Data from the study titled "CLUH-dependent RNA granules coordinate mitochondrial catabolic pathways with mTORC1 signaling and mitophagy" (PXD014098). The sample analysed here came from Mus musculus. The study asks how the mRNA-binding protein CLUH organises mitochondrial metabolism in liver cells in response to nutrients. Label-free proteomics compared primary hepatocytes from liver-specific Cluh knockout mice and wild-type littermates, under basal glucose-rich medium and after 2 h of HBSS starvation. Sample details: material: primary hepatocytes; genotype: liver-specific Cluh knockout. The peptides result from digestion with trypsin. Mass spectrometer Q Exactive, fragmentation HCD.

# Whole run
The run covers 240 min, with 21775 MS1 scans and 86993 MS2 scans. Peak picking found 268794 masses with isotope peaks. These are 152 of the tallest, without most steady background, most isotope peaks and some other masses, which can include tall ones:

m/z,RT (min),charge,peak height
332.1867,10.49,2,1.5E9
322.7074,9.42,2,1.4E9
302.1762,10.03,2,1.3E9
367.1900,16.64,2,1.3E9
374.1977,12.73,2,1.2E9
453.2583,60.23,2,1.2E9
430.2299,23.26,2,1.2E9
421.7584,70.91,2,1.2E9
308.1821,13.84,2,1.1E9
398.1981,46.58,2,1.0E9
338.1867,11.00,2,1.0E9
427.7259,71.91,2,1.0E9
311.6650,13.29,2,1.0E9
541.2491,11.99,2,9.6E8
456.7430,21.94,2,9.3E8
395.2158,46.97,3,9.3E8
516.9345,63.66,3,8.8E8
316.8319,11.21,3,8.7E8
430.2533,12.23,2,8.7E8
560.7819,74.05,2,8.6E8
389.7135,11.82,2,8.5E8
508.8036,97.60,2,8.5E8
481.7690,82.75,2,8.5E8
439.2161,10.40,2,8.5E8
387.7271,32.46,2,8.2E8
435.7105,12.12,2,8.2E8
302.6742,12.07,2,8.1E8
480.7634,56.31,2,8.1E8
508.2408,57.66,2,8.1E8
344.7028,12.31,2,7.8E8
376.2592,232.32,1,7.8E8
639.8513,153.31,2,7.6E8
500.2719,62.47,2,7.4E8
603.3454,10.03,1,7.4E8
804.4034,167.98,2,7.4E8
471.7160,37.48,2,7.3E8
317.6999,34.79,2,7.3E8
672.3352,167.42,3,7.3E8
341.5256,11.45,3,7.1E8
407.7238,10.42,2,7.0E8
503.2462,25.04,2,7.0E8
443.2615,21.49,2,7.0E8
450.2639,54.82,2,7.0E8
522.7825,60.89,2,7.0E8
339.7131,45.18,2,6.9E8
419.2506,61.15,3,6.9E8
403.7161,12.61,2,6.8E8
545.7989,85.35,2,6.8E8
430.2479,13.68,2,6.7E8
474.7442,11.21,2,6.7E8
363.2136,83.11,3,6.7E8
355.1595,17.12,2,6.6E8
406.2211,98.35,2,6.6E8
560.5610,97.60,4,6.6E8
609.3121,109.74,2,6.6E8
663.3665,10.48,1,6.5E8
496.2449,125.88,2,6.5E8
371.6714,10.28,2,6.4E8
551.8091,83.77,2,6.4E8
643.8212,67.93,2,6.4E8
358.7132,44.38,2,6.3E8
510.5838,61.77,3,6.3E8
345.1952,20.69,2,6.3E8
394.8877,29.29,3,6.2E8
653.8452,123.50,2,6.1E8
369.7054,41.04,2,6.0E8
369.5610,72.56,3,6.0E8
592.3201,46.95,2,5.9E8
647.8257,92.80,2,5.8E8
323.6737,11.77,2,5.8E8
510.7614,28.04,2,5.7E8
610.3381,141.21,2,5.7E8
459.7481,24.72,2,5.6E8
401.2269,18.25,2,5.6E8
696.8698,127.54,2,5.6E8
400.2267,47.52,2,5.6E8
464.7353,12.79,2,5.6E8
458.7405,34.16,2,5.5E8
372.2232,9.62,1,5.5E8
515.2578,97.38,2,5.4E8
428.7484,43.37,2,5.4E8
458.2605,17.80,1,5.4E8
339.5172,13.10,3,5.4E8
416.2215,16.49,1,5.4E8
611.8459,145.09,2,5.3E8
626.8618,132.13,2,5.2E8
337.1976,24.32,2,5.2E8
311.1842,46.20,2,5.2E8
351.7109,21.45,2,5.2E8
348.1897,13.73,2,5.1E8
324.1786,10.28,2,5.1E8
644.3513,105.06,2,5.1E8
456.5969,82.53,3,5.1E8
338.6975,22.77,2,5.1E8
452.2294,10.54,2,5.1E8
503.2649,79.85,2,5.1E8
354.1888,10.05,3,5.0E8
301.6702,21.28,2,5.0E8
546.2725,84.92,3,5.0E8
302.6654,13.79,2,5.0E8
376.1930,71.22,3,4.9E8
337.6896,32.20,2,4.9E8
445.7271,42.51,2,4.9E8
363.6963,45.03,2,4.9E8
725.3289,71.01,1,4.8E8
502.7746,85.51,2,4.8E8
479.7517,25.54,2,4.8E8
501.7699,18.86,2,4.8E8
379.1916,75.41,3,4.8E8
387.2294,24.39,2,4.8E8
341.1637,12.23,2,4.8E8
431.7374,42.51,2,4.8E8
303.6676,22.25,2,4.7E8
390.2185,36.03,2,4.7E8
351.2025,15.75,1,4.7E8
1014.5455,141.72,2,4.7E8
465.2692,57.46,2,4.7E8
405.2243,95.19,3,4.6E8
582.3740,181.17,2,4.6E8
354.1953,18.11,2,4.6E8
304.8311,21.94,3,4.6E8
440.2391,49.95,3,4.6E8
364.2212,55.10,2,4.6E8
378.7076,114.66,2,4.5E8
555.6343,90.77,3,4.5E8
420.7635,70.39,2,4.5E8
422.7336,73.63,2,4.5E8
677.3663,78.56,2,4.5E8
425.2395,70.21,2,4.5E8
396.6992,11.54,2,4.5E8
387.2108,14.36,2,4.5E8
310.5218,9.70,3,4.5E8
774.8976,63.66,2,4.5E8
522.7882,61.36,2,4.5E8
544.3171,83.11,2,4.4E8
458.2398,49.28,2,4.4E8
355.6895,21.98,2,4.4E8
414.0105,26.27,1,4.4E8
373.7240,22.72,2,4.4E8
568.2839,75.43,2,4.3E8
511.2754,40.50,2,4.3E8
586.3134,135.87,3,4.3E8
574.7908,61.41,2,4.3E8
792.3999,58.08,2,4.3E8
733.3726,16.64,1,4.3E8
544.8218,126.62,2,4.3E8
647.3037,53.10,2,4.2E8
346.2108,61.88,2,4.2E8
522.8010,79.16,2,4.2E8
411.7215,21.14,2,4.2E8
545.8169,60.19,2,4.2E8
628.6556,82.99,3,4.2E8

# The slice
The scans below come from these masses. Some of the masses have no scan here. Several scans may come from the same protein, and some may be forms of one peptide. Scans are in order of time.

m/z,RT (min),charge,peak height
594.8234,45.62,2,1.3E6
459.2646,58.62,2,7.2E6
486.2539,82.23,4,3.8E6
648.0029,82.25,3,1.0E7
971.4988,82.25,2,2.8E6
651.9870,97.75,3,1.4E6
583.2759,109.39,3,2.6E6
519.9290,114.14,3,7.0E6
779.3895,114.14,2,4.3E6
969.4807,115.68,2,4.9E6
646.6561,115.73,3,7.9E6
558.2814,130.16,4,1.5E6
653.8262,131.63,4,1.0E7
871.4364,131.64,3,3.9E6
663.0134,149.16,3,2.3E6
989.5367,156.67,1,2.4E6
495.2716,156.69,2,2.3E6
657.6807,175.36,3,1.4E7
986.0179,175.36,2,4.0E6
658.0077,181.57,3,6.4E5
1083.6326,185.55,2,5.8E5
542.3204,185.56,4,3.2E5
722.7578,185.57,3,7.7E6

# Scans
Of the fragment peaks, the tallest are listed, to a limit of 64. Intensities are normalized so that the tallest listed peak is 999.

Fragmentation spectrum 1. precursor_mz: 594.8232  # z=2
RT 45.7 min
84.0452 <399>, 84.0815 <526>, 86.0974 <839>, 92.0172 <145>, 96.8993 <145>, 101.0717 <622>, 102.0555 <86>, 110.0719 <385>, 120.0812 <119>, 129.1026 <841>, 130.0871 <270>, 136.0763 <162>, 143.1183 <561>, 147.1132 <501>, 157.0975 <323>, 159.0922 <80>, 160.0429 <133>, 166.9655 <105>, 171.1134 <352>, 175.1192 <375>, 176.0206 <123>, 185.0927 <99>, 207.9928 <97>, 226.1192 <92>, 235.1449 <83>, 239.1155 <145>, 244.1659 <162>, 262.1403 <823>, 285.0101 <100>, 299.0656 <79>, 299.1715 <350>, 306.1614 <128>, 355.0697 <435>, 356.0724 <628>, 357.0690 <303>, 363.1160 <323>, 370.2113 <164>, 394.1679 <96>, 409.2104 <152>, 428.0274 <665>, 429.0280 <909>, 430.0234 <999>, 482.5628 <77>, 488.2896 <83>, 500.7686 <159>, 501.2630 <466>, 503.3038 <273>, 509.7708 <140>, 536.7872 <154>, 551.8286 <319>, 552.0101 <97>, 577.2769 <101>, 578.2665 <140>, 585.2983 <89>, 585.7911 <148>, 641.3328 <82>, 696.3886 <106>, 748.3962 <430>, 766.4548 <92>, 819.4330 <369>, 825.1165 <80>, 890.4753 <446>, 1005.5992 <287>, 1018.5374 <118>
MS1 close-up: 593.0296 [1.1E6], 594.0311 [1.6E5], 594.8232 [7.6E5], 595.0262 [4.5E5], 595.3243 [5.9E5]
Assignments: 147.1132 = y(1), 748.3962 = y(6), 819.4330 = y(7), 890.4753 = y(8), 1018.5374 = y(9), 509.7708 = y(9)^2, 171.1134 = b(2), 299.1715 = b(3), 370.2113 = b(4), 129.1026 = y(1)-18, 130.0871 = y(1)-17, 500.7686 = y(9)-18^2, 501.2630 = y(9)-17^2, 143.1183 = a(2), 84.0452 = E-18 immonium, 84.0815 = K-17 immonium, 86.0974 = L/I immonium, 101.0717 = Q immonium, 102.0555 = E immonium, 159.0922 = W immonium
Candidate sequences:
  GLQAAGWKTEK (confidence 0.99)
Protein: RUS family member 1 (Rusf1, Q91W34)

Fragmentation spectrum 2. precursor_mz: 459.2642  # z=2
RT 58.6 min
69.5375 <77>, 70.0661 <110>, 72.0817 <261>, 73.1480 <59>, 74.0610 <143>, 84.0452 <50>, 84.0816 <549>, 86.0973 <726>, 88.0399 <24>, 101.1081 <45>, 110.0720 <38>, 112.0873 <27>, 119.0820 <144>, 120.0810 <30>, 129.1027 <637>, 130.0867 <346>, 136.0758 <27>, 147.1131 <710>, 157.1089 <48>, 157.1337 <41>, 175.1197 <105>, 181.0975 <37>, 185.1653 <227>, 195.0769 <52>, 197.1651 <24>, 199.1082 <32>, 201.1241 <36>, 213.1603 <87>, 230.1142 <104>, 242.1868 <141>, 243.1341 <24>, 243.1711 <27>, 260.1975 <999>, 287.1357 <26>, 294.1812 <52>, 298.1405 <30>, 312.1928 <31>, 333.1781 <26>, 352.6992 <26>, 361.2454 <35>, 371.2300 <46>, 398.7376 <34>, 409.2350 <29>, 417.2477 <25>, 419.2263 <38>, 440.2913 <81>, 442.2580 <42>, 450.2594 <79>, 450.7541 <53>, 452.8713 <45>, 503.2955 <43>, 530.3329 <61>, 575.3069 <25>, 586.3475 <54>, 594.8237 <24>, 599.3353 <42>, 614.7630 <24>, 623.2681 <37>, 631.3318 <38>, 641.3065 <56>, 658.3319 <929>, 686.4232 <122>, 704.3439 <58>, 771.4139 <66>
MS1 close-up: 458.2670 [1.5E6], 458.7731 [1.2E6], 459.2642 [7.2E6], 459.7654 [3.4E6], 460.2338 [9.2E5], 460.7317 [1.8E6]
Assignments: 147.1131 = y(1), 260.1975 = y(2), 442.2580 = b(3), 658.3319 = b(5), 771.4139 = b(6), 129.1027 = y(1)-18, 130.0867 = y(1)-17, 242.1868 = y(2)-18, 243.1711 = y(2)-17, 641.3065 = b(5)-17, 450.2594 = precursor-18^2, 450.7541 = precursor-17^2, 201.1241 = VT internal, 72.0817 = V immonium, 74.0610 = T immonium, 84.0816 = K-17 immonium, 86.0973 = L/I immonium, 88.0399 = D immonium, 101.1081 = K immonium, 112.0873 = R-17 immonium
Candidate sequences:
  RWVTDLK (confidence 0.70)
Protein: Iodotyrosine deiodinase 1 (Iyd, Q9DCX8), if the peptide is right

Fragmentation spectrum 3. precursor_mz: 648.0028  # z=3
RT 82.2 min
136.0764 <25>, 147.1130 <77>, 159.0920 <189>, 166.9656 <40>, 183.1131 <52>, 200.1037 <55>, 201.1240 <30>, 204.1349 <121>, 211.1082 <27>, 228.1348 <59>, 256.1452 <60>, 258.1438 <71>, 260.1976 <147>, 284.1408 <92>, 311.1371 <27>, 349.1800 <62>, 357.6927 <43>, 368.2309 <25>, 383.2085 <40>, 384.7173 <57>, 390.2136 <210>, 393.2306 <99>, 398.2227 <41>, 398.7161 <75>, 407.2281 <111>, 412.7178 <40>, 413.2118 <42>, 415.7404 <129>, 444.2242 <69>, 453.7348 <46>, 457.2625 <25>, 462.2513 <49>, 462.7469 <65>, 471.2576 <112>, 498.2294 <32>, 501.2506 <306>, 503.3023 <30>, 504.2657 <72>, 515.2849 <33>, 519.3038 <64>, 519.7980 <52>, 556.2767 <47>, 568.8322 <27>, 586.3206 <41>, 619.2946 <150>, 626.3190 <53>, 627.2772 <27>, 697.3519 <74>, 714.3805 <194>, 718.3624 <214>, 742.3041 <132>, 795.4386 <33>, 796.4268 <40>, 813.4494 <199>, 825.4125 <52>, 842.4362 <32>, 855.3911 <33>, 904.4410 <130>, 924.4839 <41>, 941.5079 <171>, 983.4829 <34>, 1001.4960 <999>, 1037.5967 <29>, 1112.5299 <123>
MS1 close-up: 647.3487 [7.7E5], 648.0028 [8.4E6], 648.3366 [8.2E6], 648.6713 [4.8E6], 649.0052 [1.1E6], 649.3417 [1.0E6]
Assignments: 147.1130 = y(1), 260.1976 = y(2), 504.2657 = y(4), 619.2946 = y(5), 718.3624 = y(6), 904.4410 = y(7), 1001.4960 = y(8), 501.2506 = y(8)^2, 515.2849 = b(4), 258.1438 = b(4)^2, 586.3206 = b(5), 714.3805 = b(6), 357.6927 = b(6)^2, 813.4494 = b(7), 407.2281 = b(7)^2, 941.5079 = b(8), 471.2576 = b(8)^2, 983.4829 = y(8)-18, 1112.5299 = y(9)-17, 556.2767 = y(9)-18^2, 368.2309 = b(3)-18, 697.3519 = b(6)-17, 349.1800 = b(6)-17^2, 795.4386 = b(7)-18, 796.4268 = b(7)-17, 398.2227 = b(7)-18^2, 398.7161 = b(7)-17^2, 924.4839 = b(8)-17, 462.2513 = b(8)-18^2, 462.7469 = b(8)-17^2, 200.1037 = AQ internal, 228.1348 = QV internal, 256.1452 = PW-28 internal, 284.1408 = PW internal, 383.2085 = PWV internal, 627.2772 = PWVDE internal, 742.3041 = PWVDED internal, 159.0920 = W immonium
Candidate sequences:
  KKEEAQVQPWVDEDLK (confidence 0.99)
Protein: Iodotyrosine deiodinase 1 (Iyd, Q9DCX8)

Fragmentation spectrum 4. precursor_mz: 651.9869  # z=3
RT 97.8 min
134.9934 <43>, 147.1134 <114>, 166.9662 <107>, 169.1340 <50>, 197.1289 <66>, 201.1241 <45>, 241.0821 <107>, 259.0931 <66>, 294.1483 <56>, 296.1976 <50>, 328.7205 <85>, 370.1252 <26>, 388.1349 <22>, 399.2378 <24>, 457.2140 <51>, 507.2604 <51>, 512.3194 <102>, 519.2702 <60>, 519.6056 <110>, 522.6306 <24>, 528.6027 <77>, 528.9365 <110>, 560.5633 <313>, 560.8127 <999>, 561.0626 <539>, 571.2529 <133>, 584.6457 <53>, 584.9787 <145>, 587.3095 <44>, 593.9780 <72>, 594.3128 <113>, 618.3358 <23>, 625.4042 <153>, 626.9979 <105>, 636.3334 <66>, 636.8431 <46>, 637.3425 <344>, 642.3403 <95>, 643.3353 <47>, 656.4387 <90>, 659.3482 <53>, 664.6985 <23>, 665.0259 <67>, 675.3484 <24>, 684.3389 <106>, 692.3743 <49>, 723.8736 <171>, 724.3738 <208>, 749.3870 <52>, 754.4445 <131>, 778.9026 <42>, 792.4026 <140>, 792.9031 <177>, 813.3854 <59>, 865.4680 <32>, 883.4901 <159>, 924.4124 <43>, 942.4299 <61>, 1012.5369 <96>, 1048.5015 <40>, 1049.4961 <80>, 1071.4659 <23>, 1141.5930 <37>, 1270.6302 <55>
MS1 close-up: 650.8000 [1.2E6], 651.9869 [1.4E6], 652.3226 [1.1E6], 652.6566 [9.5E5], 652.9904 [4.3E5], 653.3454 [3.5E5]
Assignments: 147.1134 = y(1), 294.1483 = y(2), 457.2140 = y(3), 571.2529 = y(4), 684.3389 = y(5), 813.3854 = y(6), 942.4299 = y(7), 1071.4659 = y(8), 399.2378 = b(3), 512.3194 = b(4), 625.4042 = b(5), 754.4445 = b(6), 883.4901 = b(7), 1012.5369 = b(8), 1141.5930 = b(9), 1270.6302 = b(10), 749.3870 = b(12)^2, 507.2604 = y(4)-64, 924.4124 = y(7)-18, 865.4680 = b(7)-18, 370.1252 = EEE-18 internal, 388.1349 = EEE internal
Candidate sequences:
  IREIIEEEEEINYM[Oxidation]K (confidence 0.99)
Protein: Iodotyrosine deiodinase 1 (Iyd, Q9DCX8)

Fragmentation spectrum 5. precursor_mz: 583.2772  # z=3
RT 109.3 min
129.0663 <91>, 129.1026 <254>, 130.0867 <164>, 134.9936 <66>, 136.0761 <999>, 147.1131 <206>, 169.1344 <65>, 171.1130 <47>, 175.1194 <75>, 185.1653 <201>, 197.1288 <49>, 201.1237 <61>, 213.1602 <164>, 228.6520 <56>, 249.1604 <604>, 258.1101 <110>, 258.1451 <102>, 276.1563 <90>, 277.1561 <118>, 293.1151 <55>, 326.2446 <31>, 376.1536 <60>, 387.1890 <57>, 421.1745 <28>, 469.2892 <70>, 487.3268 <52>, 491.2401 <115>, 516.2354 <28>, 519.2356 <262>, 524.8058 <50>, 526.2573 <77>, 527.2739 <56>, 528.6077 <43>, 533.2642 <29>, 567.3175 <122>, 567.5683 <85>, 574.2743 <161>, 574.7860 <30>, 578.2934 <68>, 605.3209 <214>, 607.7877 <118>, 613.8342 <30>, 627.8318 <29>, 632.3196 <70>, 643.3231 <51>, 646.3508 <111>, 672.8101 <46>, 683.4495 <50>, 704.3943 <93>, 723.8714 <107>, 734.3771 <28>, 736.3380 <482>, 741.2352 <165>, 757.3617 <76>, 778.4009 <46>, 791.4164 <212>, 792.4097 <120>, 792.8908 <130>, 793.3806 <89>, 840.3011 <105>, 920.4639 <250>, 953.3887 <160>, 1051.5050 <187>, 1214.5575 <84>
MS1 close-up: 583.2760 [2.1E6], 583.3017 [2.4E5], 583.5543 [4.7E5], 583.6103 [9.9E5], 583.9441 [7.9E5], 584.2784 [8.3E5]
Assignments: -
Candidate sequences: no reliable match

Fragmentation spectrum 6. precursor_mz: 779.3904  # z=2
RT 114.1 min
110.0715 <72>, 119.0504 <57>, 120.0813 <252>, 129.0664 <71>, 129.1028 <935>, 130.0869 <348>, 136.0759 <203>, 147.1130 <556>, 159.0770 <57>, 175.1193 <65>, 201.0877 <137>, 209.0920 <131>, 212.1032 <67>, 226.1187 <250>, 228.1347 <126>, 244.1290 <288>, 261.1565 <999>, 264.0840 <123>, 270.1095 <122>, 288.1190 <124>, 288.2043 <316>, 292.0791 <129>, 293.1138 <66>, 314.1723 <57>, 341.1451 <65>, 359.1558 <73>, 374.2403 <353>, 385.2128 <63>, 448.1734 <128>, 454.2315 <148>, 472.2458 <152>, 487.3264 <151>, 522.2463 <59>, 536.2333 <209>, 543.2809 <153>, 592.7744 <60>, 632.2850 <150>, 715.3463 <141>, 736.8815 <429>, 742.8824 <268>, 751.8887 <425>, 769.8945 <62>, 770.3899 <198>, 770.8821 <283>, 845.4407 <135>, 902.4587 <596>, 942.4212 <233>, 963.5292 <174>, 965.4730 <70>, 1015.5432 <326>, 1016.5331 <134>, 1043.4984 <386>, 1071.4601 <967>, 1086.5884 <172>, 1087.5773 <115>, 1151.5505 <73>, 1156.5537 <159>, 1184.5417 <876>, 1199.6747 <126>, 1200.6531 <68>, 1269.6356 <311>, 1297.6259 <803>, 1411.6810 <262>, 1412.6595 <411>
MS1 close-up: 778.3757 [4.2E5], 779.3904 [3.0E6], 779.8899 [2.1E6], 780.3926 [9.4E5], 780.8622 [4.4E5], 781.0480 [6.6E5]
Assignments: 147.1130 = y(1), 261.1565 = y(2), 374.2403 = y(3), 487.3264 = y(4), 632.2850 = b(5), 942.4212 = b(7), 1071.4601 = b(8), 536.2333 = b(8)^2, 1184.5417 = b(9), 592.7744 = b(9)^2, 1297.6259 = b(10), 1411.6810 = b(11), 129.1028 = y(1)-18, 130.0869 = y(1)-17, 244.1290 = y(2)-17, 1156.5537 = a(9), 1269.6356 = a(10), 770.3899 = precursor-18^2, 770.8821 = precursor-17^2, 228.1347 = LN internal, 293.1138 = YE internal, 120.0813 = F immonium, 136.0759 = Y immonium
Candidate sequences:
  MRSQEFYELLNK (confidence 0.99)
Protein: Iodotyrosine deiodinase 1 (Iyd, Q9DCX8)

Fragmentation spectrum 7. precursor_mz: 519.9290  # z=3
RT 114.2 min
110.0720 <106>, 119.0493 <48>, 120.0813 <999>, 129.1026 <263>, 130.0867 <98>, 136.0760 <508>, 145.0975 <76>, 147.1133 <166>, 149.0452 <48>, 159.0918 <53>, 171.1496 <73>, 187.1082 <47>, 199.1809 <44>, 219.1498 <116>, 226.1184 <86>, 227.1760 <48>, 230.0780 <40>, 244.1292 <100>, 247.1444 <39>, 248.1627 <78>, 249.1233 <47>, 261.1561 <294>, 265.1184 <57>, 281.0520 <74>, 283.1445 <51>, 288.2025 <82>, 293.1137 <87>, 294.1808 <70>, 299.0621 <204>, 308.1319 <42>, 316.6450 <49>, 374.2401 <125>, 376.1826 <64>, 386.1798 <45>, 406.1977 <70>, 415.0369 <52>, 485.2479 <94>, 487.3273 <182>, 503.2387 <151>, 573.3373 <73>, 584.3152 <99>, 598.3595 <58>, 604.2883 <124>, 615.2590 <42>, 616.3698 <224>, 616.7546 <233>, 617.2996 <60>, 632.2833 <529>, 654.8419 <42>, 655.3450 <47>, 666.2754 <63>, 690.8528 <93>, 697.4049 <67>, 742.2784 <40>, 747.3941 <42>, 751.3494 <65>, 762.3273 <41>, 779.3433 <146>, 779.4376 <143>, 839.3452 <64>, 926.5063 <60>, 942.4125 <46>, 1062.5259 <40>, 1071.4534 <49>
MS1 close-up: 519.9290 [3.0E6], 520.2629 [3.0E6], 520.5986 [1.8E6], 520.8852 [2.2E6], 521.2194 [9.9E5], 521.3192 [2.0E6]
Same neutral mass as scan 6, at another charge and at about the same time. The peaks in common include scan 6's b(5), b(7), b(8), y(1), y(2), y(3) and y(4).
Assignments: 147.1133 = y(1), 261.1561 = y(2), 374.2401 = y(3), 487.3273 = y(4), 616.3698 = y(5), 779.4376 = y(6), 926.5063 = y(7), 503.2387 = b(4), 632.2833 = b(5), 316.6450 = b(5)^2, 779.3433 = b(6), 942.4125 = b(7), 1071.4534 = b(8), 129.1026 = y(1)-18, 130.0867 = y(1)-17, 244.1292 = y(2)-17, 598.3595 = y(5)-18, 615.2590 = b(5)-17, 308.1319 = b(5)-17^2, 762.3273 = b(6)-17, 604.2883 = a(5), 199.1809 = LL-28 internal, 227.1760 = LL internal, 265.1184 = YE-28 internal, 293.1137 = YE internal, 406.1977 = YEL internal, 120.0813 = F immonium, 136.0760 = Y immonium
Candidate sequences:
  MRSQEFYELLNK (confidence 0.99)
Protein: Iodotyrosine deiodinase 1 (Iyd, Q9DCX8)

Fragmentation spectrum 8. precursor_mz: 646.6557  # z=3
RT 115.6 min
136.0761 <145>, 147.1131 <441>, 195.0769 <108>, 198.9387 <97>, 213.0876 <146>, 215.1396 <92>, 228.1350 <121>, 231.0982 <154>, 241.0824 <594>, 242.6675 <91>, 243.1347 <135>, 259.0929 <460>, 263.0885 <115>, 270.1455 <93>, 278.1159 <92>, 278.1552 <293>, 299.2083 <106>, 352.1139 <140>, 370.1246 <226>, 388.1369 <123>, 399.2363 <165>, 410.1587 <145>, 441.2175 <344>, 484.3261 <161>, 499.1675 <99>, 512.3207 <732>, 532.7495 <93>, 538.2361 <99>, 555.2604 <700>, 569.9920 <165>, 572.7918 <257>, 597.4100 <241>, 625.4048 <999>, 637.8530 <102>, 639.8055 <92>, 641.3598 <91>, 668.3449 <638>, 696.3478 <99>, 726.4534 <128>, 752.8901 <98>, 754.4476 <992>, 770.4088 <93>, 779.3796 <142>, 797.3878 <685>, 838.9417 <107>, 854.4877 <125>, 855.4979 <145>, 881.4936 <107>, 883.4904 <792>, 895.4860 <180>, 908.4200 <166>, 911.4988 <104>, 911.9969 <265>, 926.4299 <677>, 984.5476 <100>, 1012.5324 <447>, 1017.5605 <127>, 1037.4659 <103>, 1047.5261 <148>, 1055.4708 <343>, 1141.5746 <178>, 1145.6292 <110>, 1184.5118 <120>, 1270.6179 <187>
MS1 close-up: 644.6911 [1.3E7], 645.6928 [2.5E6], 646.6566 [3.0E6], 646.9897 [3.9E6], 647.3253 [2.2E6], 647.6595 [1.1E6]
Relative to scan 4, the neutral mass is about 15.99 Da lighter. The peaks in common include scan 4's b(4), b(5), b(6), b(7), b(8), b(9), b(10) and y(1). Moved by the same mass: that scan's y(2) to 278.1552, y(3) to 441.2175, y(4) to 555.2604, y(5) to 668.3449, y(6) to 797.3878.
Assignments: 147.1131 = y(1), 278.1552 = y(2), 441.2175 = y(3), 555.2604 = y(4), 668.3449 = y(5), 797.3878 = y(6), 926.4299 = y(7), 1055.4708 = y(8), 1184.5118 = y(9), 399.2363 = b(3), 512.3207 = b(4), 625.4048 = b(5), 754.4476 = b(6), 883.4904 = b(7), 1012.5324 = b(8), 1141.5746 = b(9), 1270.6179 = b(10), 538.2361 = y(4)-17, 779.3796 = y(6)-18, 908.4200 = y(7)-18, 1037.4659 = y(8)-18, 484.3261 = a(4), 597.4100 = a(5), 726.4534 = a(6), 855.4979 = a(7), 215.1396 = EI-28 internal, 228.1350 = IN internal, 231.0982 = EE-28 internal, 241.0824 = EE-18 internal, 243.1347 = EI internal, 259.0929 = EE internal, 278.1159 = NY internal, 370.1246 = EEE-18 internal, 388.1369 = EEE internal, 136.0761 = Y immonium
Candidate sequences:
  IREIIEEEEEINYMK (confidence 0.99)
Protein: Iodotyrosine deiodinase 1 (Iyd, Q9DCX8)

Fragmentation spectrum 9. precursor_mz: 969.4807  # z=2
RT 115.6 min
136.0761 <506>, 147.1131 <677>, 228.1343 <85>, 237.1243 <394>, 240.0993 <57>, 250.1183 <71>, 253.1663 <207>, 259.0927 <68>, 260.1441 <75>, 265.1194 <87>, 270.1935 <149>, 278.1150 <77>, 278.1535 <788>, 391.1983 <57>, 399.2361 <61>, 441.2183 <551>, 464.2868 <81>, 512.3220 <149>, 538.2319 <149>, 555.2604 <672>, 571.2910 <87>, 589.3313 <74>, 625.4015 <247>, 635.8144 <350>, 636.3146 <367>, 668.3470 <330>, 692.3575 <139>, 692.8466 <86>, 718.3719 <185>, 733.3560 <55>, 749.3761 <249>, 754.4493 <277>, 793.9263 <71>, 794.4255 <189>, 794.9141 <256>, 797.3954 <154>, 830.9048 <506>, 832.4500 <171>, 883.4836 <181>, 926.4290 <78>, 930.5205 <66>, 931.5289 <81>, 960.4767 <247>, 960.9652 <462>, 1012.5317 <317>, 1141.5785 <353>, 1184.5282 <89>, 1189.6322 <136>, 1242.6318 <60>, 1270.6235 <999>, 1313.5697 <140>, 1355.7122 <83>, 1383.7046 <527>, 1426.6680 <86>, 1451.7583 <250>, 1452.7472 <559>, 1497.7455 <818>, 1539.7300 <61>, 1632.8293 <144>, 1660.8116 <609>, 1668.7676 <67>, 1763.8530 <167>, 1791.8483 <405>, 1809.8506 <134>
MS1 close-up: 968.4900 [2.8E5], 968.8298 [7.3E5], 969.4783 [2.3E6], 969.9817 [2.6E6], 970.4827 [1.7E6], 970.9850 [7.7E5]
Same neutral mass as scan 8, at another charge and at about the same time. Recurring here: scan 8's y(1), y(2), y(3), y(4), y(5), y(6), y(7) and y(9).
Assignments: 147.1131 = y(1), 278.1535 = y(2), 441.2183 = y(3), 555.2604 = y(4), 668.3470 = y(5), 797.3954 = y(6), 926.4290 = y(7), 1184.5282 = y(9), 1313.5697 = y(10), 1539.7300 = y(12), 1668.7676 = y(13), 270.1935 = b(2), 399.2361 = b(3), 512.3220 = b(4), 625.4015 = b(5), 754.4493 = b(6), 883.4836 = b(7), 1012.5317 = b(8), 1141.5785 = b(9), 571.2910 = b(9)^2, 1270.6235 = b(10), 635.8144 = b(10)^2, 1383.7046 = b(11), 692.3575 = b(11)^2, 1497.7455 = b(12), 749.3761 = b(12)^2, 1660.8116 = b(13), 830.9048 = b(13)^2, 1791.8483 = b(14), 260.1441 = y(2)-18, 538.2319 = y(4)-17, 253.1663 = b(2)-17, 1242.6318 = a(10), 1355.7122 = a(11), 1763.8530 = a(14), 960.4767 = precursor-18^2, 960.9652 = precursor-17^2, 228.1343 = IN internal, 250.1183 = NY-28 internal, 259.0927 = EE internal, 278.1150 = NY internal, 391.1983 = INY internal, 136.0761 = Y immonium, 636.3146 = b(10)^2 iso1
Candidate sequences:
  IREIIEEEEEINYMK (confidence 0.99)
Protein: Iodotyrosine deiodinase 1 (Iyd, Q9DCX8)

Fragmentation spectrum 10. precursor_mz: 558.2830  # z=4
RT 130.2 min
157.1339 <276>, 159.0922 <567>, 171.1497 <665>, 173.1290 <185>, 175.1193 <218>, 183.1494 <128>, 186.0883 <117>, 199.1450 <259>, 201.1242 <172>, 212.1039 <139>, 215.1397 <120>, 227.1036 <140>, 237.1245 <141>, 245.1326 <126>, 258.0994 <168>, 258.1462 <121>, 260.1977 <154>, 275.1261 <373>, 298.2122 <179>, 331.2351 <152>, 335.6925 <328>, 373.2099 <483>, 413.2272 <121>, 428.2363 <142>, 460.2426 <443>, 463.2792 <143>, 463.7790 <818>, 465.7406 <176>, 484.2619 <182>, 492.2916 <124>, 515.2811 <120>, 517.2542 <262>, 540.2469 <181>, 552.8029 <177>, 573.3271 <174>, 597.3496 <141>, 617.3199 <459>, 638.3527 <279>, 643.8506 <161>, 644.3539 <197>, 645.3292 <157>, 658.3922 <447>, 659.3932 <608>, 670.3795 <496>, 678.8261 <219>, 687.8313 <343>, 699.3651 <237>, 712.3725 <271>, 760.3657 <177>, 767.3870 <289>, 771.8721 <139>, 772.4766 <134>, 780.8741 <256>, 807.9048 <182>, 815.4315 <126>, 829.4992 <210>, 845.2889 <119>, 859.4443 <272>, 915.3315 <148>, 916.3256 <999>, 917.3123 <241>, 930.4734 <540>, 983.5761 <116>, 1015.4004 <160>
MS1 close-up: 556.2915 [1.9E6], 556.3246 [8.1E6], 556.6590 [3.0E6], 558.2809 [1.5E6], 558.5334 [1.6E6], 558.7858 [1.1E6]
Assignments: 373.2099 = y(3), 460.2426 = y(4), 573.3271 = y(5), 670.3795 = y(6), 335.6925 = y(6)^2, 807.9048 = y(13)^2, 275.1261 = b(2), 517.2542 = b(4), 687.8313 = b(11)^2, 780.8741 = b(12)^2, 258.1462 = y(2)-18, 678.8261 = b(11)-18^2, 771.8721 = b(12)-18^2, 159.0922 = W immonium
Candidate sequences:
  HHLEVDEWRATWPLSPEK (confidence 0.90)
Protein: RUS family member 1 (Rusf1, Q91W34)
Further peaks fit a co-eluting peptide: AGQQGLSVAFDLATHR (3+, m/z 557.63): 175.1193 = y(1), 413.2272 = y(3), 484.2619 = y(4), 597.3496 = y(5), 712.3725 = y(6), 859.4443 = y(7)

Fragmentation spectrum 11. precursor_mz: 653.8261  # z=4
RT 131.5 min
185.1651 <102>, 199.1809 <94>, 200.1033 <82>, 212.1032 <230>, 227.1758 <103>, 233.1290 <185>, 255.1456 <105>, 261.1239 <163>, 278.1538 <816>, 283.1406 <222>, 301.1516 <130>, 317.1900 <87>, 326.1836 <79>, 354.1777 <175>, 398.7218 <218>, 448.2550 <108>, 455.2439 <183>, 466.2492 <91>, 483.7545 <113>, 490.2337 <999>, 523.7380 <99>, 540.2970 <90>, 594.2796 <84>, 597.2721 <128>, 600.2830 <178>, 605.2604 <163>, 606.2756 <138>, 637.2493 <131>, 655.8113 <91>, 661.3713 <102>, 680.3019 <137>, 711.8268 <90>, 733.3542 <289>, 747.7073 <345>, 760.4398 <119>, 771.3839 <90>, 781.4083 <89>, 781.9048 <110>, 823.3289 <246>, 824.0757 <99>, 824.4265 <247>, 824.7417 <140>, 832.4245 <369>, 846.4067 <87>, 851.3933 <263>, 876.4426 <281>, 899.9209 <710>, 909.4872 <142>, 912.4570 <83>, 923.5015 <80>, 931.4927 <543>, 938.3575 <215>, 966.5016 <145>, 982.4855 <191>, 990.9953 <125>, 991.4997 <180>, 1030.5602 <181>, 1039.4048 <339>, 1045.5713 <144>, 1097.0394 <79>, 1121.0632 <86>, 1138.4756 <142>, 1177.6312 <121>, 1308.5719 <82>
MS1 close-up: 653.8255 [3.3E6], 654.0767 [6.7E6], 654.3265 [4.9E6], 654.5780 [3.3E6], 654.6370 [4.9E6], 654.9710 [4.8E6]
Assignments: 278.1538 = y(2), 490.2337 = y(4), 605.2604 = y(5), 733.3542 = y(6), 832.4245 = y(7), 931.4927 = y(8), 466.2492 = y(8)^2, 1030.5602 = y(9), 1177.6312 = y(10), 781.4083 = y(13)^2, 1121.0632 = y(20)^2, 747.7073 = y(20)^3, 771.3839 = y(21)^3, 824.0757 = y(23)^3, 200.1033 = b(3), 301.1516 = b(4), 261.1239 = y(2)-17, 991.4997 = y(17)-18^2, 283.1406 = b(4)-18, 354.1777 = b(5)-18, 781.9048 = y(13)^2 iso1
Candidate sequences:
  AAGTAPSGAHTEPWTFVVVKDPDMK (confidence 0.99)
Protein: Iodotyrosine deiodinase 1 (Iyd, Q9DCX8)

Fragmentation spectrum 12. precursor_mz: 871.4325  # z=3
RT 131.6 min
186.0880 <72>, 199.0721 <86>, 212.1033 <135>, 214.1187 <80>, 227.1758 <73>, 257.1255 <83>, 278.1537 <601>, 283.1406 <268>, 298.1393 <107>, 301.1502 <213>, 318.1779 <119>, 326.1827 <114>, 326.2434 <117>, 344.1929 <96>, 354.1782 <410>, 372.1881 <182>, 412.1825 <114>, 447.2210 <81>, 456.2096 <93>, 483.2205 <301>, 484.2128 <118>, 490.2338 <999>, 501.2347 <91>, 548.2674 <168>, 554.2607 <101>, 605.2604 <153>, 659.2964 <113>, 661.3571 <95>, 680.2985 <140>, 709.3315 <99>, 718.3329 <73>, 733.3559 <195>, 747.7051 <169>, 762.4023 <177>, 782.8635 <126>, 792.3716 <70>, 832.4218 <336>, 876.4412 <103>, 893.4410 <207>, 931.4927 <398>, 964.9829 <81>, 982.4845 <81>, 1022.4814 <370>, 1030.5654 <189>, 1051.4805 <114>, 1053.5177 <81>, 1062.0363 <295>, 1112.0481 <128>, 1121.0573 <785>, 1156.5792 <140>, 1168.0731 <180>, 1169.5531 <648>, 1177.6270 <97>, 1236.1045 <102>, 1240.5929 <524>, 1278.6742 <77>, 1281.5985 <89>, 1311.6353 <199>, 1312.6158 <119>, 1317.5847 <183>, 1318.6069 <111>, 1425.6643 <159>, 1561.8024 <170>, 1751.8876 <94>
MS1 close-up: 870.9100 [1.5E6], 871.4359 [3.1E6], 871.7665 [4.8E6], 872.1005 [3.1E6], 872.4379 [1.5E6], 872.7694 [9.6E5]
The same neutral mass as scan 11, in a different charge state and at about the same time. The peaks in common include scan 11's y(4), y(5), y(6), y(7), y(8), y(9), y(10) and y(20)^2.
Assignments: 278.1537 = y(2), 490.2338 = y(4), 605.2604 = y(5), 733.3559 = y(6), 832.4218 = y(7), 931.4927 = y(8), 1030.5654 = y(9), 1177.6270 = y(10), 1278.6742 = y(11), 1561.8024 = y(13), 964.9829 = y(16)^2, 1121.0573 = y(20)^2, 1156.5792 = y(21)^2, 301.1502 = b(4), 372.1881 = b(5), 1051.4805 = b(12), 718.3329 = b(15)^2, 1062.0363 = b(21)^2, 1168.0731 = b(23)^2, 1112.0481 = y(20)-18^2, 283.1406 = b(4)-18, 354.1782 = b(5)-18, 709.3315 = b(15)-18^2, 782.8635 = b(16)-18^2, 1053.5177 = b(21)-17^2, 344.1929 = a(5), 456.2096 = KDPD internal
Candidate sequences:
  AAGTAPSGAHTEPWTFVVVKDPDMK (confidence 0.99)
Protein: Iodotyrosine deiodinase 1 (Iyd, Q9DCX8)
Further peaks fit a co-eluting peptide: ESVNAAFEMTLTEGNK (2+, m/z 870.91): 318.1779 = y(3), 447.2210 = y(4), 501.2347 = b(5), 548.2674 = y(5), 762.4023 = y(7), 893.4410 = y(8), 1022.4814 = y(9), 1169.5531 = y(10), 1240.5929 = y(11), 1425.6643 = y(13)

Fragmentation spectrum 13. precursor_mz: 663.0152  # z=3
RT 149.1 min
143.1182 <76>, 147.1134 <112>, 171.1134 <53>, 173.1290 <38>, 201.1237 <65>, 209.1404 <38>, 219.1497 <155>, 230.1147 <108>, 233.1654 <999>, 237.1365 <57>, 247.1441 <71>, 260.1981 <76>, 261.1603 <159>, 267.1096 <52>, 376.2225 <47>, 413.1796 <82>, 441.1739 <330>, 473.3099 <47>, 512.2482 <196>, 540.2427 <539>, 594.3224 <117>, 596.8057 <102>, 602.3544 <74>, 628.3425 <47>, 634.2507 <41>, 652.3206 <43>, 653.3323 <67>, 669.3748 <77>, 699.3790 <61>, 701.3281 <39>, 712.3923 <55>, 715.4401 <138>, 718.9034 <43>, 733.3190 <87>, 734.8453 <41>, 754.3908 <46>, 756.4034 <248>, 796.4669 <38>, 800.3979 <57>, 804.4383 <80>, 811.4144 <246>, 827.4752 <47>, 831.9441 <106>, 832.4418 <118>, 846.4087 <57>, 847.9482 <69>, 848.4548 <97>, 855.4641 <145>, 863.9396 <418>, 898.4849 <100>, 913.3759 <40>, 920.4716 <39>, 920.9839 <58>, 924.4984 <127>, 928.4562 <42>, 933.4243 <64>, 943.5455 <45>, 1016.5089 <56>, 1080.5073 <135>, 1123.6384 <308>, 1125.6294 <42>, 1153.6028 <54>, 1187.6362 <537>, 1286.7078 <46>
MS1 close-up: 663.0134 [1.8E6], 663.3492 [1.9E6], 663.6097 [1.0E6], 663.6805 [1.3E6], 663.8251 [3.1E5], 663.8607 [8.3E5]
Assignments: 147.1134 = y(1), 260.1981 = y(2), 473.3099 = y(4), 602.3544 = y(5), 715.4401 = y(6), 943.5455 = y(8), 1187.6362 = y(10), 594.3224 = y(10)^2, 1286.7078 = y(11), 712.3923 = y(12)^2, 863.9396 = y(15)^2, 261.1603 = b(2), 701.3281 = b(6), 800.3979 = b(7), 1123.6384 = y(10)-64, 811.4144 = y(14)-18^2, 831.9441 = y(15)-64^2, 233.1654 = a(2), 173.1290 = IS-28 internal, 201.1237 = IS internal, 209.1404 = HV-28 internal, 237.1365 = HV internal, 267.1096 = EH internal, 441.1739 = SSEH internal, 832.4418 = y(15)-64^2 iso1
Candidate sequences:
  FISSEHVPM[Oxidation]EVIENVIK (confidence 0.99)
Protein: Iodotyrosine deiodinase 1 (Iyd, Q9DCX8)
Further peaks fit a co-eluting peptide: DGRISVAGVTSGNVGYLAHAIHQVTK (4+, m/z 663.36): 628.3425 = b(6), 699.3790 = b(7), 756.4034 = b(8), 796.4669 = y(7)

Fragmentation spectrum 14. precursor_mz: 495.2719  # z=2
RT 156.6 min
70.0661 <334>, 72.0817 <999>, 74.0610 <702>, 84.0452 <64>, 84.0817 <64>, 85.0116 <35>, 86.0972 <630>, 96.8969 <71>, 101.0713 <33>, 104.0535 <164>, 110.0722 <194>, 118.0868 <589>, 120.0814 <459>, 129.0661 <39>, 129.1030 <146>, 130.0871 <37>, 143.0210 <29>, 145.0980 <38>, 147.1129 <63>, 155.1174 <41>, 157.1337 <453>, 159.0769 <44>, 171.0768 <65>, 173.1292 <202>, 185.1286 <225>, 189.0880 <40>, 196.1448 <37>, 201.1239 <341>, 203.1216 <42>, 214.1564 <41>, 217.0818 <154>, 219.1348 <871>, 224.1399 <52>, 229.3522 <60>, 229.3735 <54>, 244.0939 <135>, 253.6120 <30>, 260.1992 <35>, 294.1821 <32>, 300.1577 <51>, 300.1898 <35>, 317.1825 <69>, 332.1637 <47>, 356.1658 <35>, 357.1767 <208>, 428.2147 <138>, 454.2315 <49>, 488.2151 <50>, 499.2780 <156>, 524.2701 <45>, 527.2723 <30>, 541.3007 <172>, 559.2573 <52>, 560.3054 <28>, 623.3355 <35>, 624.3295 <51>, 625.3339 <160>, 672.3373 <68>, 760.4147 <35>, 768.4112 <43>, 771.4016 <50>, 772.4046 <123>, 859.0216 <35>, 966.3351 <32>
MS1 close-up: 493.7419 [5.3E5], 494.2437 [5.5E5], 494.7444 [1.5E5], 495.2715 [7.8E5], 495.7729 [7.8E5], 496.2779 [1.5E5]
Assignments: 118.0868 = y(1), 219.1348 = y(2), 185.1286 = b(2), 300.1577 = b(3), 428.2147 = b(4), 541.3007 = b(5), 672.3373 = b(6), 771.4016 = b(7), 201.1239 = y(2)-18, 300.1898 = y(3)-18, 524.2701 = b(5)-17, 157.1337 = a(2), 244.0939 = DQ internal, 332.1637 = MVT internal, 357.1767 = LDQ internal, 488.2151 = DQIM internal, 72.0817 = V immonium, 74.0610 = T immonium, 84.0452 = Q-17 immonium, 86.0972 = L/I immonium, 101.0713 = Q immonium, 104.0535 = M immonium
Candidate sequences:
  ALDQIMVTV (confidence 0.99)
Protein: Iodotyrosine deiodinase 1 (Iyd, Q9DCX8)

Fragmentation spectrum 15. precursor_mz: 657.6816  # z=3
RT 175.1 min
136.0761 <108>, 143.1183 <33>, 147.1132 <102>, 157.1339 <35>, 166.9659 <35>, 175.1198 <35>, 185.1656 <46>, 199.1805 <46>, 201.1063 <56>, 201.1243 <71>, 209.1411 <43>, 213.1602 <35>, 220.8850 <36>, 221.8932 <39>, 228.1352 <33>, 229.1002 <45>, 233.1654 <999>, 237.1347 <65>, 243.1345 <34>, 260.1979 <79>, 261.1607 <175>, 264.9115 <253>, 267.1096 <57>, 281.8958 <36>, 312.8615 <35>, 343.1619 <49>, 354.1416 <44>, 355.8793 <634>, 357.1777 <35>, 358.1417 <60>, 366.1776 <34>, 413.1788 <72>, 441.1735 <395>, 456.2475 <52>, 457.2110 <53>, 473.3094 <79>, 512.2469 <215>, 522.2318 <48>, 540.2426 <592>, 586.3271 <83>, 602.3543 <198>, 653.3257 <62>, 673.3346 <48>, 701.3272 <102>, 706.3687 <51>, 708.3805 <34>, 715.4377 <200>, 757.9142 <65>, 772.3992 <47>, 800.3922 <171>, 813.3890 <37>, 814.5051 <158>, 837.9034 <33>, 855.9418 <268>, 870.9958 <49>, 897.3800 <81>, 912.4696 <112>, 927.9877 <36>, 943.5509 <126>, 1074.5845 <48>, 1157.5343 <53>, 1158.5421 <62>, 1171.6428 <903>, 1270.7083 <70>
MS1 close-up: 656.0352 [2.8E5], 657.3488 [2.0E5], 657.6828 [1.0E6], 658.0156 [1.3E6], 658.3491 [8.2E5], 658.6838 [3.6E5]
Compared with scan 13, the neutral mass is about 16.00 Da lighter. Recurring here: scan 13's b(6), b(7), y(1), y(2), y(4), y(5), y(6) and y(8). Moved by the same mass, divided by the ion's charge: scan 13's y(10) to 1171.6428, y(10)^2 to 586.3271, y(11) to 1270.7083, y(15)^2 to 855.9418.
Assignments: 147.1132 = y(1), 260.1979 = y(2), 473.3094 = y(4), 602.3543 = y(5), 715.4377 = y(6), 814.5051 = y(7), 943.5509 = y(8), 1074.5845 = y(9), 1171.6428 = y(10), 586.3271 = y(10)^2, 1270.7083 = y(11), 855.9418 = y(15)^2, 261.1607 = b(2), 701.3272 = b(6), 800.3922 = b(7), 1157.5343 = b(10), 233.1654 = a(2), 673.3346 = a(6), 772.3992 = a(7), 185.1656 = VI-28 internal, 201.1063 = PM-28 internal, 201.1243 = IS internal, 209.1411 = HV-28 internal, 213.1602 = VI internal, 229.1002 = PM internal, 237.1347 = HV internal, 243.1345 = IE internal, 267.1096 = EH internal, 343.1619 = ENV internal, 354.1416 = SEH internal, 357.1777 = IEN internal, 358.1417 = PME internal, 366.1776 = EHV internal, 441.1735 = SSEH internal, 456.2475 = VIEN internal, 457.2110 = VPME internal, 1158.5421 = b(10) iso1
Candidate sequences:
  FISSEHVPMEVIENVIK (confidence 0.99)
Protein: Iodotyrosine deiodinase 1 (Iyd, Q9DCX8)

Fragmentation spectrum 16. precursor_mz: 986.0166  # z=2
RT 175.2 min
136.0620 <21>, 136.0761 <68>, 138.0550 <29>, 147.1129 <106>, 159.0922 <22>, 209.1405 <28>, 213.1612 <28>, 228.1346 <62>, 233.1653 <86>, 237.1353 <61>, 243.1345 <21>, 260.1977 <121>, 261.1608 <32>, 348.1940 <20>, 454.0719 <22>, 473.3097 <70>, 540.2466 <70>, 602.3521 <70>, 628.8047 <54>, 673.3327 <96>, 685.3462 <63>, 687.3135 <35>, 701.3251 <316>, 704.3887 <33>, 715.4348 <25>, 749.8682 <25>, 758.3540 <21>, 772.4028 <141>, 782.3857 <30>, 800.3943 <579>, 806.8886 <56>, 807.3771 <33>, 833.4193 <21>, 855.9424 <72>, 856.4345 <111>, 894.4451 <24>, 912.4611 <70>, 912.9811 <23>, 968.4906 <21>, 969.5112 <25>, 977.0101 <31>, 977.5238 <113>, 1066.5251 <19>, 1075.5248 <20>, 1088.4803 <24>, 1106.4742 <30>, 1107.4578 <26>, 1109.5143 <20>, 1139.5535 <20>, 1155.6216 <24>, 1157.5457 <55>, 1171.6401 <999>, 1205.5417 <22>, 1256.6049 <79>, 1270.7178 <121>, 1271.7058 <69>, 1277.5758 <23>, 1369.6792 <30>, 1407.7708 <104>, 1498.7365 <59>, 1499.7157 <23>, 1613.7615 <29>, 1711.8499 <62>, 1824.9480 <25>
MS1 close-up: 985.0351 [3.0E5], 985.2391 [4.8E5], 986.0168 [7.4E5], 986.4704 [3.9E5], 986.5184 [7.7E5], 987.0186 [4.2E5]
The same neutral mass as scan 15, at another charge and at about the same time. Recurring here: scan 15's y(1), y(2), y(4), y(5), y(6), y(10), y(11) and y(15)^2.
Assignments: 147.1129 = y(1), 260.1977 = y(2), 473.3097 = y(4), 602.3521 = y(5), 715.4348 = y(6), 1171.6401 = y(10), 1270.7178 = y(11), 1407.7708 = y(12), 704.3887 = y(12)^2, 855.9424 = y(15)^2, 261.1608 = b(2), 348.1940 = b(3), 701.3251 = b(6), 800.3943 = b(7), 1157.5457 = b(10), 1256.6049 = b(11), 628.8047 = b(11)^2, 1369.6792 = b(12), 685.3462 = b(12)^2, 1498.7365 = b(13), 749.8682 = b(13)^2, 806.8886 = b(14)^2, 1711.8499 = b(15), 856.4345 = b(15)^2, 1824.9480 = b(16), 782.3857 = b(7)-18, 233.1653 = a(2), 673.3327 = a(6), 772.4028 = a(7), 977.0101 = precursor-18^2, 209.1405 = HV-28 internal, 213.1612 = VI internal, 237.1353 = HV internal, 243.1345 = IE internal
Candidate sequences:
  FISSEHVPMEVIENVIK (confidence 0.99)
Protein: Iodotyrosine deiodinase 1 (Iyd, Q9DCX8)

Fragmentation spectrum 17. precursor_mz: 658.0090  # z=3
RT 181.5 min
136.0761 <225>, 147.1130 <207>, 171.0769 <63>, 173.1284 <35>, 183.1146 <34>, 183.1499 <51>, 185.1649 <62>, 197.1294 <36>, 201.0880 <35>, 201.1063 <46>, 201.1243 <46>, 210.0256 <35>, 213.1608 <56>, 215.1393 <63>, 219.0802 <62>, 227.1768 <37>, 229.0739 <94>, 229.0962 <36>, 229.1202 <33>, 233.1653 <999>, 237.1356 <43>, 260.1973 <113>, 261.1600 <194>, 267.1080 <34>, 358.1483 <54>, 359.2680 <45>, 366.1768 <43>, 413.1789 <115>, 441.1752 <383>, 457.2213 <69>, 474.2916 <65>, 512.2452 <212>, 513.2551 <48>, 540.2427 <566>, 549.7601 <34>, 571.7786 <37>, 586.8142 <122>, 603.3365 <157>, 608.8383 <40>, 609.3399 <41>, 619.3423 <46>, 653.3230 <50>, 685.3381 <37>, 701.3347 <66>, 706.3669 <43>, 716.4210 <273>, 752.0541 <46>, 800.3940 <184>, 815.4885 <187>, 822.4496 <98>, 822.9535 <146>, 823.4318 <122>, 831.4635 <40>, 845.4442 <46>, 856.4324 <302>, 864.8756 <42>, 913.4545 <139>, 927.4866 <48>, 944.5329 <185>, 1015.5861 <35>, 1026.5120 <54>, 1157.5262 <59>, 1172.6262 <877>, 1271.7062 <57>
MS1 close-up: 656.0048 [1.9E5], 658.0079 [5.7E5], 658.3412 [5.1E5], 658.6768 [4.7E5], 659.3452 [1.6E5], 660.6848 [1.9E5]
Against scan 15, the neutral mass is about 0.98 Da heavier. The peaks in common include that scan's b(2), b(6), b(7), b(10), y(1) and y(2). Moved by the same mass: scan 15's y(4) to 474.2916, y(5) to 603.3365, y(6) to 716.4210, y(7) to 815.4885, y(8) to 944.5329.
Assignments: 147.1130 = y(1), 260.1973 = y(2), 359.2680 = y(3), 474.2916 = y(4), 603.3365 = y(5), 716.4210 = y(6), 815.4885 = y(7), 944.5329 = y(8), 1172.6262 = y(10), 586.8142 = y(10)^2, 1271.7062 = y(11), 856.4324 = y(15)^2, 261.1600 = b(2), 701.3347 = b(6), 800.3940 = b(7), 1157.5262 = b(10), 685.3381 = b(12)^2, 913.4545 = b(16)^2, 233.1653 = a(2), 173.1284 = IS-28 internal, 183.1146 = IS-18 internal, 185.1649 = VI-28 internal, 197.1294 = VP internal, 201.1243 = IS internal, 213.1608 = VI internal, 229.1202 = EV internal, 237.1356 = HV internal, 267.1080 = EH internal, 366.1768 = EHV internal, 441.1752 = SSEH internal
Candidate sequences:
  FISSEHVPMEVIEN[Deamidated]VIK (confidence 0.99)
Protein: Iodotyrosine deiodinase 1 (Iyd, Q9DCX8)

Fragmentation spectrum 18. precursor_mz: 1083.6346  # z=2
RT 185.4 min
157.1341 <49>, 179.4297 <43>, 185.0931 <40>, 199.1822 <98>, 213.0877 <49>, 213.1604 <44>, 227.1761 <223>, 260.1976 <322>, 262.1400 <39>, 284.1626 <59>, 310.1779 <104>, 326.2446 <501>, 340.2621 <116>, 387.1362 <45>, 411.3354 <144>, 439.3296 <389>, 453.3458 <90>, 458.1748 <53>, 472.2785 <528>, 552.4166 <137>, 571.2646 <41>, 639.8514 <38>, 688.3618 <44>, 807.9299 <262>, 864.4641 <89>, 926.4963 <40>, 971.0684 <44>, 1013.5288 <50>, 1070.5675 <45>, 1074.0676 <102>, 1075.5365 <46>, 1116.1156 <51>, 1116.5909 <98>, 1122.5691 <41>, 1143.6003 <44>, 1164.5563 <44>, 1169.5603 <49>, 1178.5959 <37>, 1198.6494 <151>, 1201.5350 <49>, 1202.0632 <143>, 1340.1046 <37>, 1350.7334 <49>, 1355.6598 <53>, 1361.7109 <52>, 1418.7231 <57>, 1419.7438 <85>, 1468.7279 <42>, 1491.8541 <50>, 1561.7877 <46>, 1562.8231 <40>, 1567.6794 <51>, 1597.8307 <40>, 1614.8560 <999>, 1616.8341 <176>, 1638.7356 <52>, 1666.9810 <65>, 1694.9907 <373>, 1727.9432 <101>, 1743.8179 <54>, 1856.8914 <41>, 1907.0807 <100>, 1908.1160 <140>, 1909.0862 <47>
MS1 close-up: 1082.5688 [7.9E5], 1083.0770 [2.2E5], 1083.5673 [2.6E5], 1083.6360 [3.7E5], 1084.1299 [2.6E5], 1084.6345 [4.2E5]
Assignments: 260.1976 = y(2), 472.2785 = y(4), 1198.6494 = y(11), 1361.7109 = y(12), 1418.7231 = y(13), 1614.8560 = y(15), 807.9299 = y(15)^2, 1727.9432 = y(16), 227.1761 = b(2), 326.2446 = b(3), 439.3296 = b(4), 552.4166 = b(5), 1694.9907 = b(16), 1907.0807 = b(18), 1597.8307 = y(15)-17, 199.1822 = a(2), 411.3354 = a(4), 185.0931 = PS internal, 213.0877 = PD internal, 213.1604 = LV internal
Candidate sequences:
  LLVLLPVGYPSRDATVPDLK (confidence 0.90)
Protein: Iodotyrosine deiodinase 1 (Iyd, Q9DCX8)

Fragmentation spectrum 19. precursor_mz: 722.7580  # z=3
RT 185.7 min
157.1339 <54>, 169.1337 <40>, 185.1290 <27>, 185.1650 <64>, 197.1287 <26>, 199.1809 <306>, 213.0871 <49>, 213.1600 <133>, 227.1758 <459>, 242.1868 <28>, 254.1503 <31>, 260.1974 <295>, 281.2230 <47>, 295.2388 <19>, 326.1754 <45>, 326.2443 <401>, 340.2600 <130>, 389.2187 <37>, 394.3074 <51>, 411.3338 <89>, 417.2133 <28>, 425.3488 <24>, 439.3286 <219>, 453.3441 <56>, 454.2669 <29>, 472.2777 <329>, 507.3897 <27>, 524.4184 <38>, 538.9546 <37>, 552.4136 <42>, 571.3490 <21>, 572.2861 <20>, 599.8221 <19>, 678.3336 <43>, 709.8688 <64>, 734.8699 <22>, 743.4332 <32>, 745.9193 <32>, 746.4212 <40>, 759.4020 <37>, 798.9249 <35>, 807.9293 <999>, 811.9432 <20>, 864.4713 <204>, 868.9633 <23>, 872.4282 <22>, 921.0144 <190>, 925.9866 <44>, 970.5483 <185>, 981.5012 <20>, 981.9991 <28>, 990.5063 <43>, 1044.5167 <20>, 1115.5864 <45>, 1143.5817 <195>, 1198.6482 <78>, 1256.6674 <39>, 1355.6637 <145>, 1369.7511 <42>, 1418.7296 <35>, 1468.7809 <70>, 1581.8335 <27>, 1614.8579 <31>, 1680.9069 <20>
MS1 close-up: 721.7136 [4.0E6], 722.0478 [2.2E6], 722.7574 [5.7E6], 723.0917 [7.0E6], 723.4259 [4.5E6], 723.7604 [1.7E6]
The same neutral mass as scan 18, at another charge and at about the same time. Recurring here: scan 18's b(4), b(5), y(2), y(4), y(11), y(13), y(15) and y(15)^2.
Assignments: 260.1974 = y(2), 472.2777 = y(4), 571.3490 = y(5), 743.4332 = y(7), 1198.6482 = y(11), 599.8221 = y(11)^2, 1418.7296 = y(13), 709.8688 = y(13)^2, 759.4020 = y(14)^2, 1614.8579 = y(15), 807.9293 = y(15)^2, 864.4713 = y(16)^2, 921.0144 = y(17)^2, 970.5483 = y(18)^2, 227.1758 = b(2), 326.2443 = b(3), 439.3286 = b(4), 552.4136 = b(5), 242.1868 = y(2)-18, 454.2669 = y(4)-18, 798.9249 = y(15)-18^2, 199.1809 = a(2), 411.3338 = a(4), 524.4184 = a(5), 169.1337 = PV-28 internal, 185.1650 = LV-28 internal, 197.1287 = PV internal, 213.0871 = PD internal, 213.1600 = LV internal, 254.1503 = PVG internal, 417.2133 = PVGY internal
Candidate sequences:
  LLVLLPVGYPSRDATVPDLK (confidence 0.99)
Protein: Iodotyrosine deiodinase 1 (Iyd, Q9DCX8)

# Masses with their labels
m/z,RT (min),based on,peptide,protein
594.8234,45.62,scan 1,GLQAAGWKTEK,Rusf1
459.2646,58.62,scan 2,RWVTDLK (uncertain),"Iyd, if the peptide is right"
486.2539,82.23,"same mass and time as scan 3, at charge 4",KKEEAQVQPWVDEDLK,Iyd
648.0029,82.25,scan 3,KKEEAQVQPWVDEDLK,Iyd
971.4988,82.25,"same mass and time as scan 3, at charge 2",KKEEAQVQPWVDEDLK,Iyd
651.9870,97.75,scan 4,IREIIEEEEEINYM[Oxidation]K,Iyd
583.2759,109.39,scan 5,not assigned,-
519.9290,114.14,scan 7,MRSQEFYELLNK,Iyd
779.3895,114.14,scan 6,MRSQEFYELLNK,Iyd
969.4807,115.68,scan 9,IREIIEEEEEINYMK,Iyd
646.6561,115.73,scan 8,IREIIEEEEEINYMK,Iyd
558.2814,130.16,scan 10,HHLEVDEWRATWPLSPEK,Rusf1
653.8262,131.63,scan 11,AAGTAPSGAHTEPWTFVVVKDPDMK,Iyd
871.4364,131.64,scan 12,AAGTAPSGAHTEPWTFVVVKDPDMK,Iyd
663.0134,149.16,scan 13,FISSEHVPM[Oxidation]EVIENVIK,Iyd
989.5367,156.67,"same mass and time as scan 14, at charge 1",ALDQIMVTV,Iyd
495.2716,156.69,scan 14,ALDQIMVTV,Iyd
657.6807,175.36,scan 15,FISSEHVPMEVIENVIK,Iyd
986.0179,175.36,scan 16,FISSEHVPMEVIENVIK,Iyd
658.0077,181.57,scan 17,FISSEHVPMEVIEN[Deamidated]VIK,Iyd
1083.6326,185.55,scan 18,LLVLLPVGYPSRDATVPDLK,Iyd
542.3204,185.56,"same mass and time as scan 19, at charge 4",LLVLLPVGYPSRDATVPDLK,Iyd
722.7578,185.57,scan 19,LLVLLPVGYPSRDATVPDLK,Iyd

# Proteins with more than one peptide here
- Scans 1 and 10: 2 peptides of RUS family member 1 (Rusf1, Q91W34). These scans cover residues 435-463 of its 466 residues.
- Scans 3, 4, 6, 7, 8, 9, 11, 12, 13, 14, 15, 16, 17, 18 and 19: 7 peptides of Iodotyrosine deiodinase 1 (Iyd, Q9DCX8). These scans cover residues 30-45, 84-95, 101-142, 145-159, 255-274 and 277-285 of its 285 residues. Scan 2 may belong here too.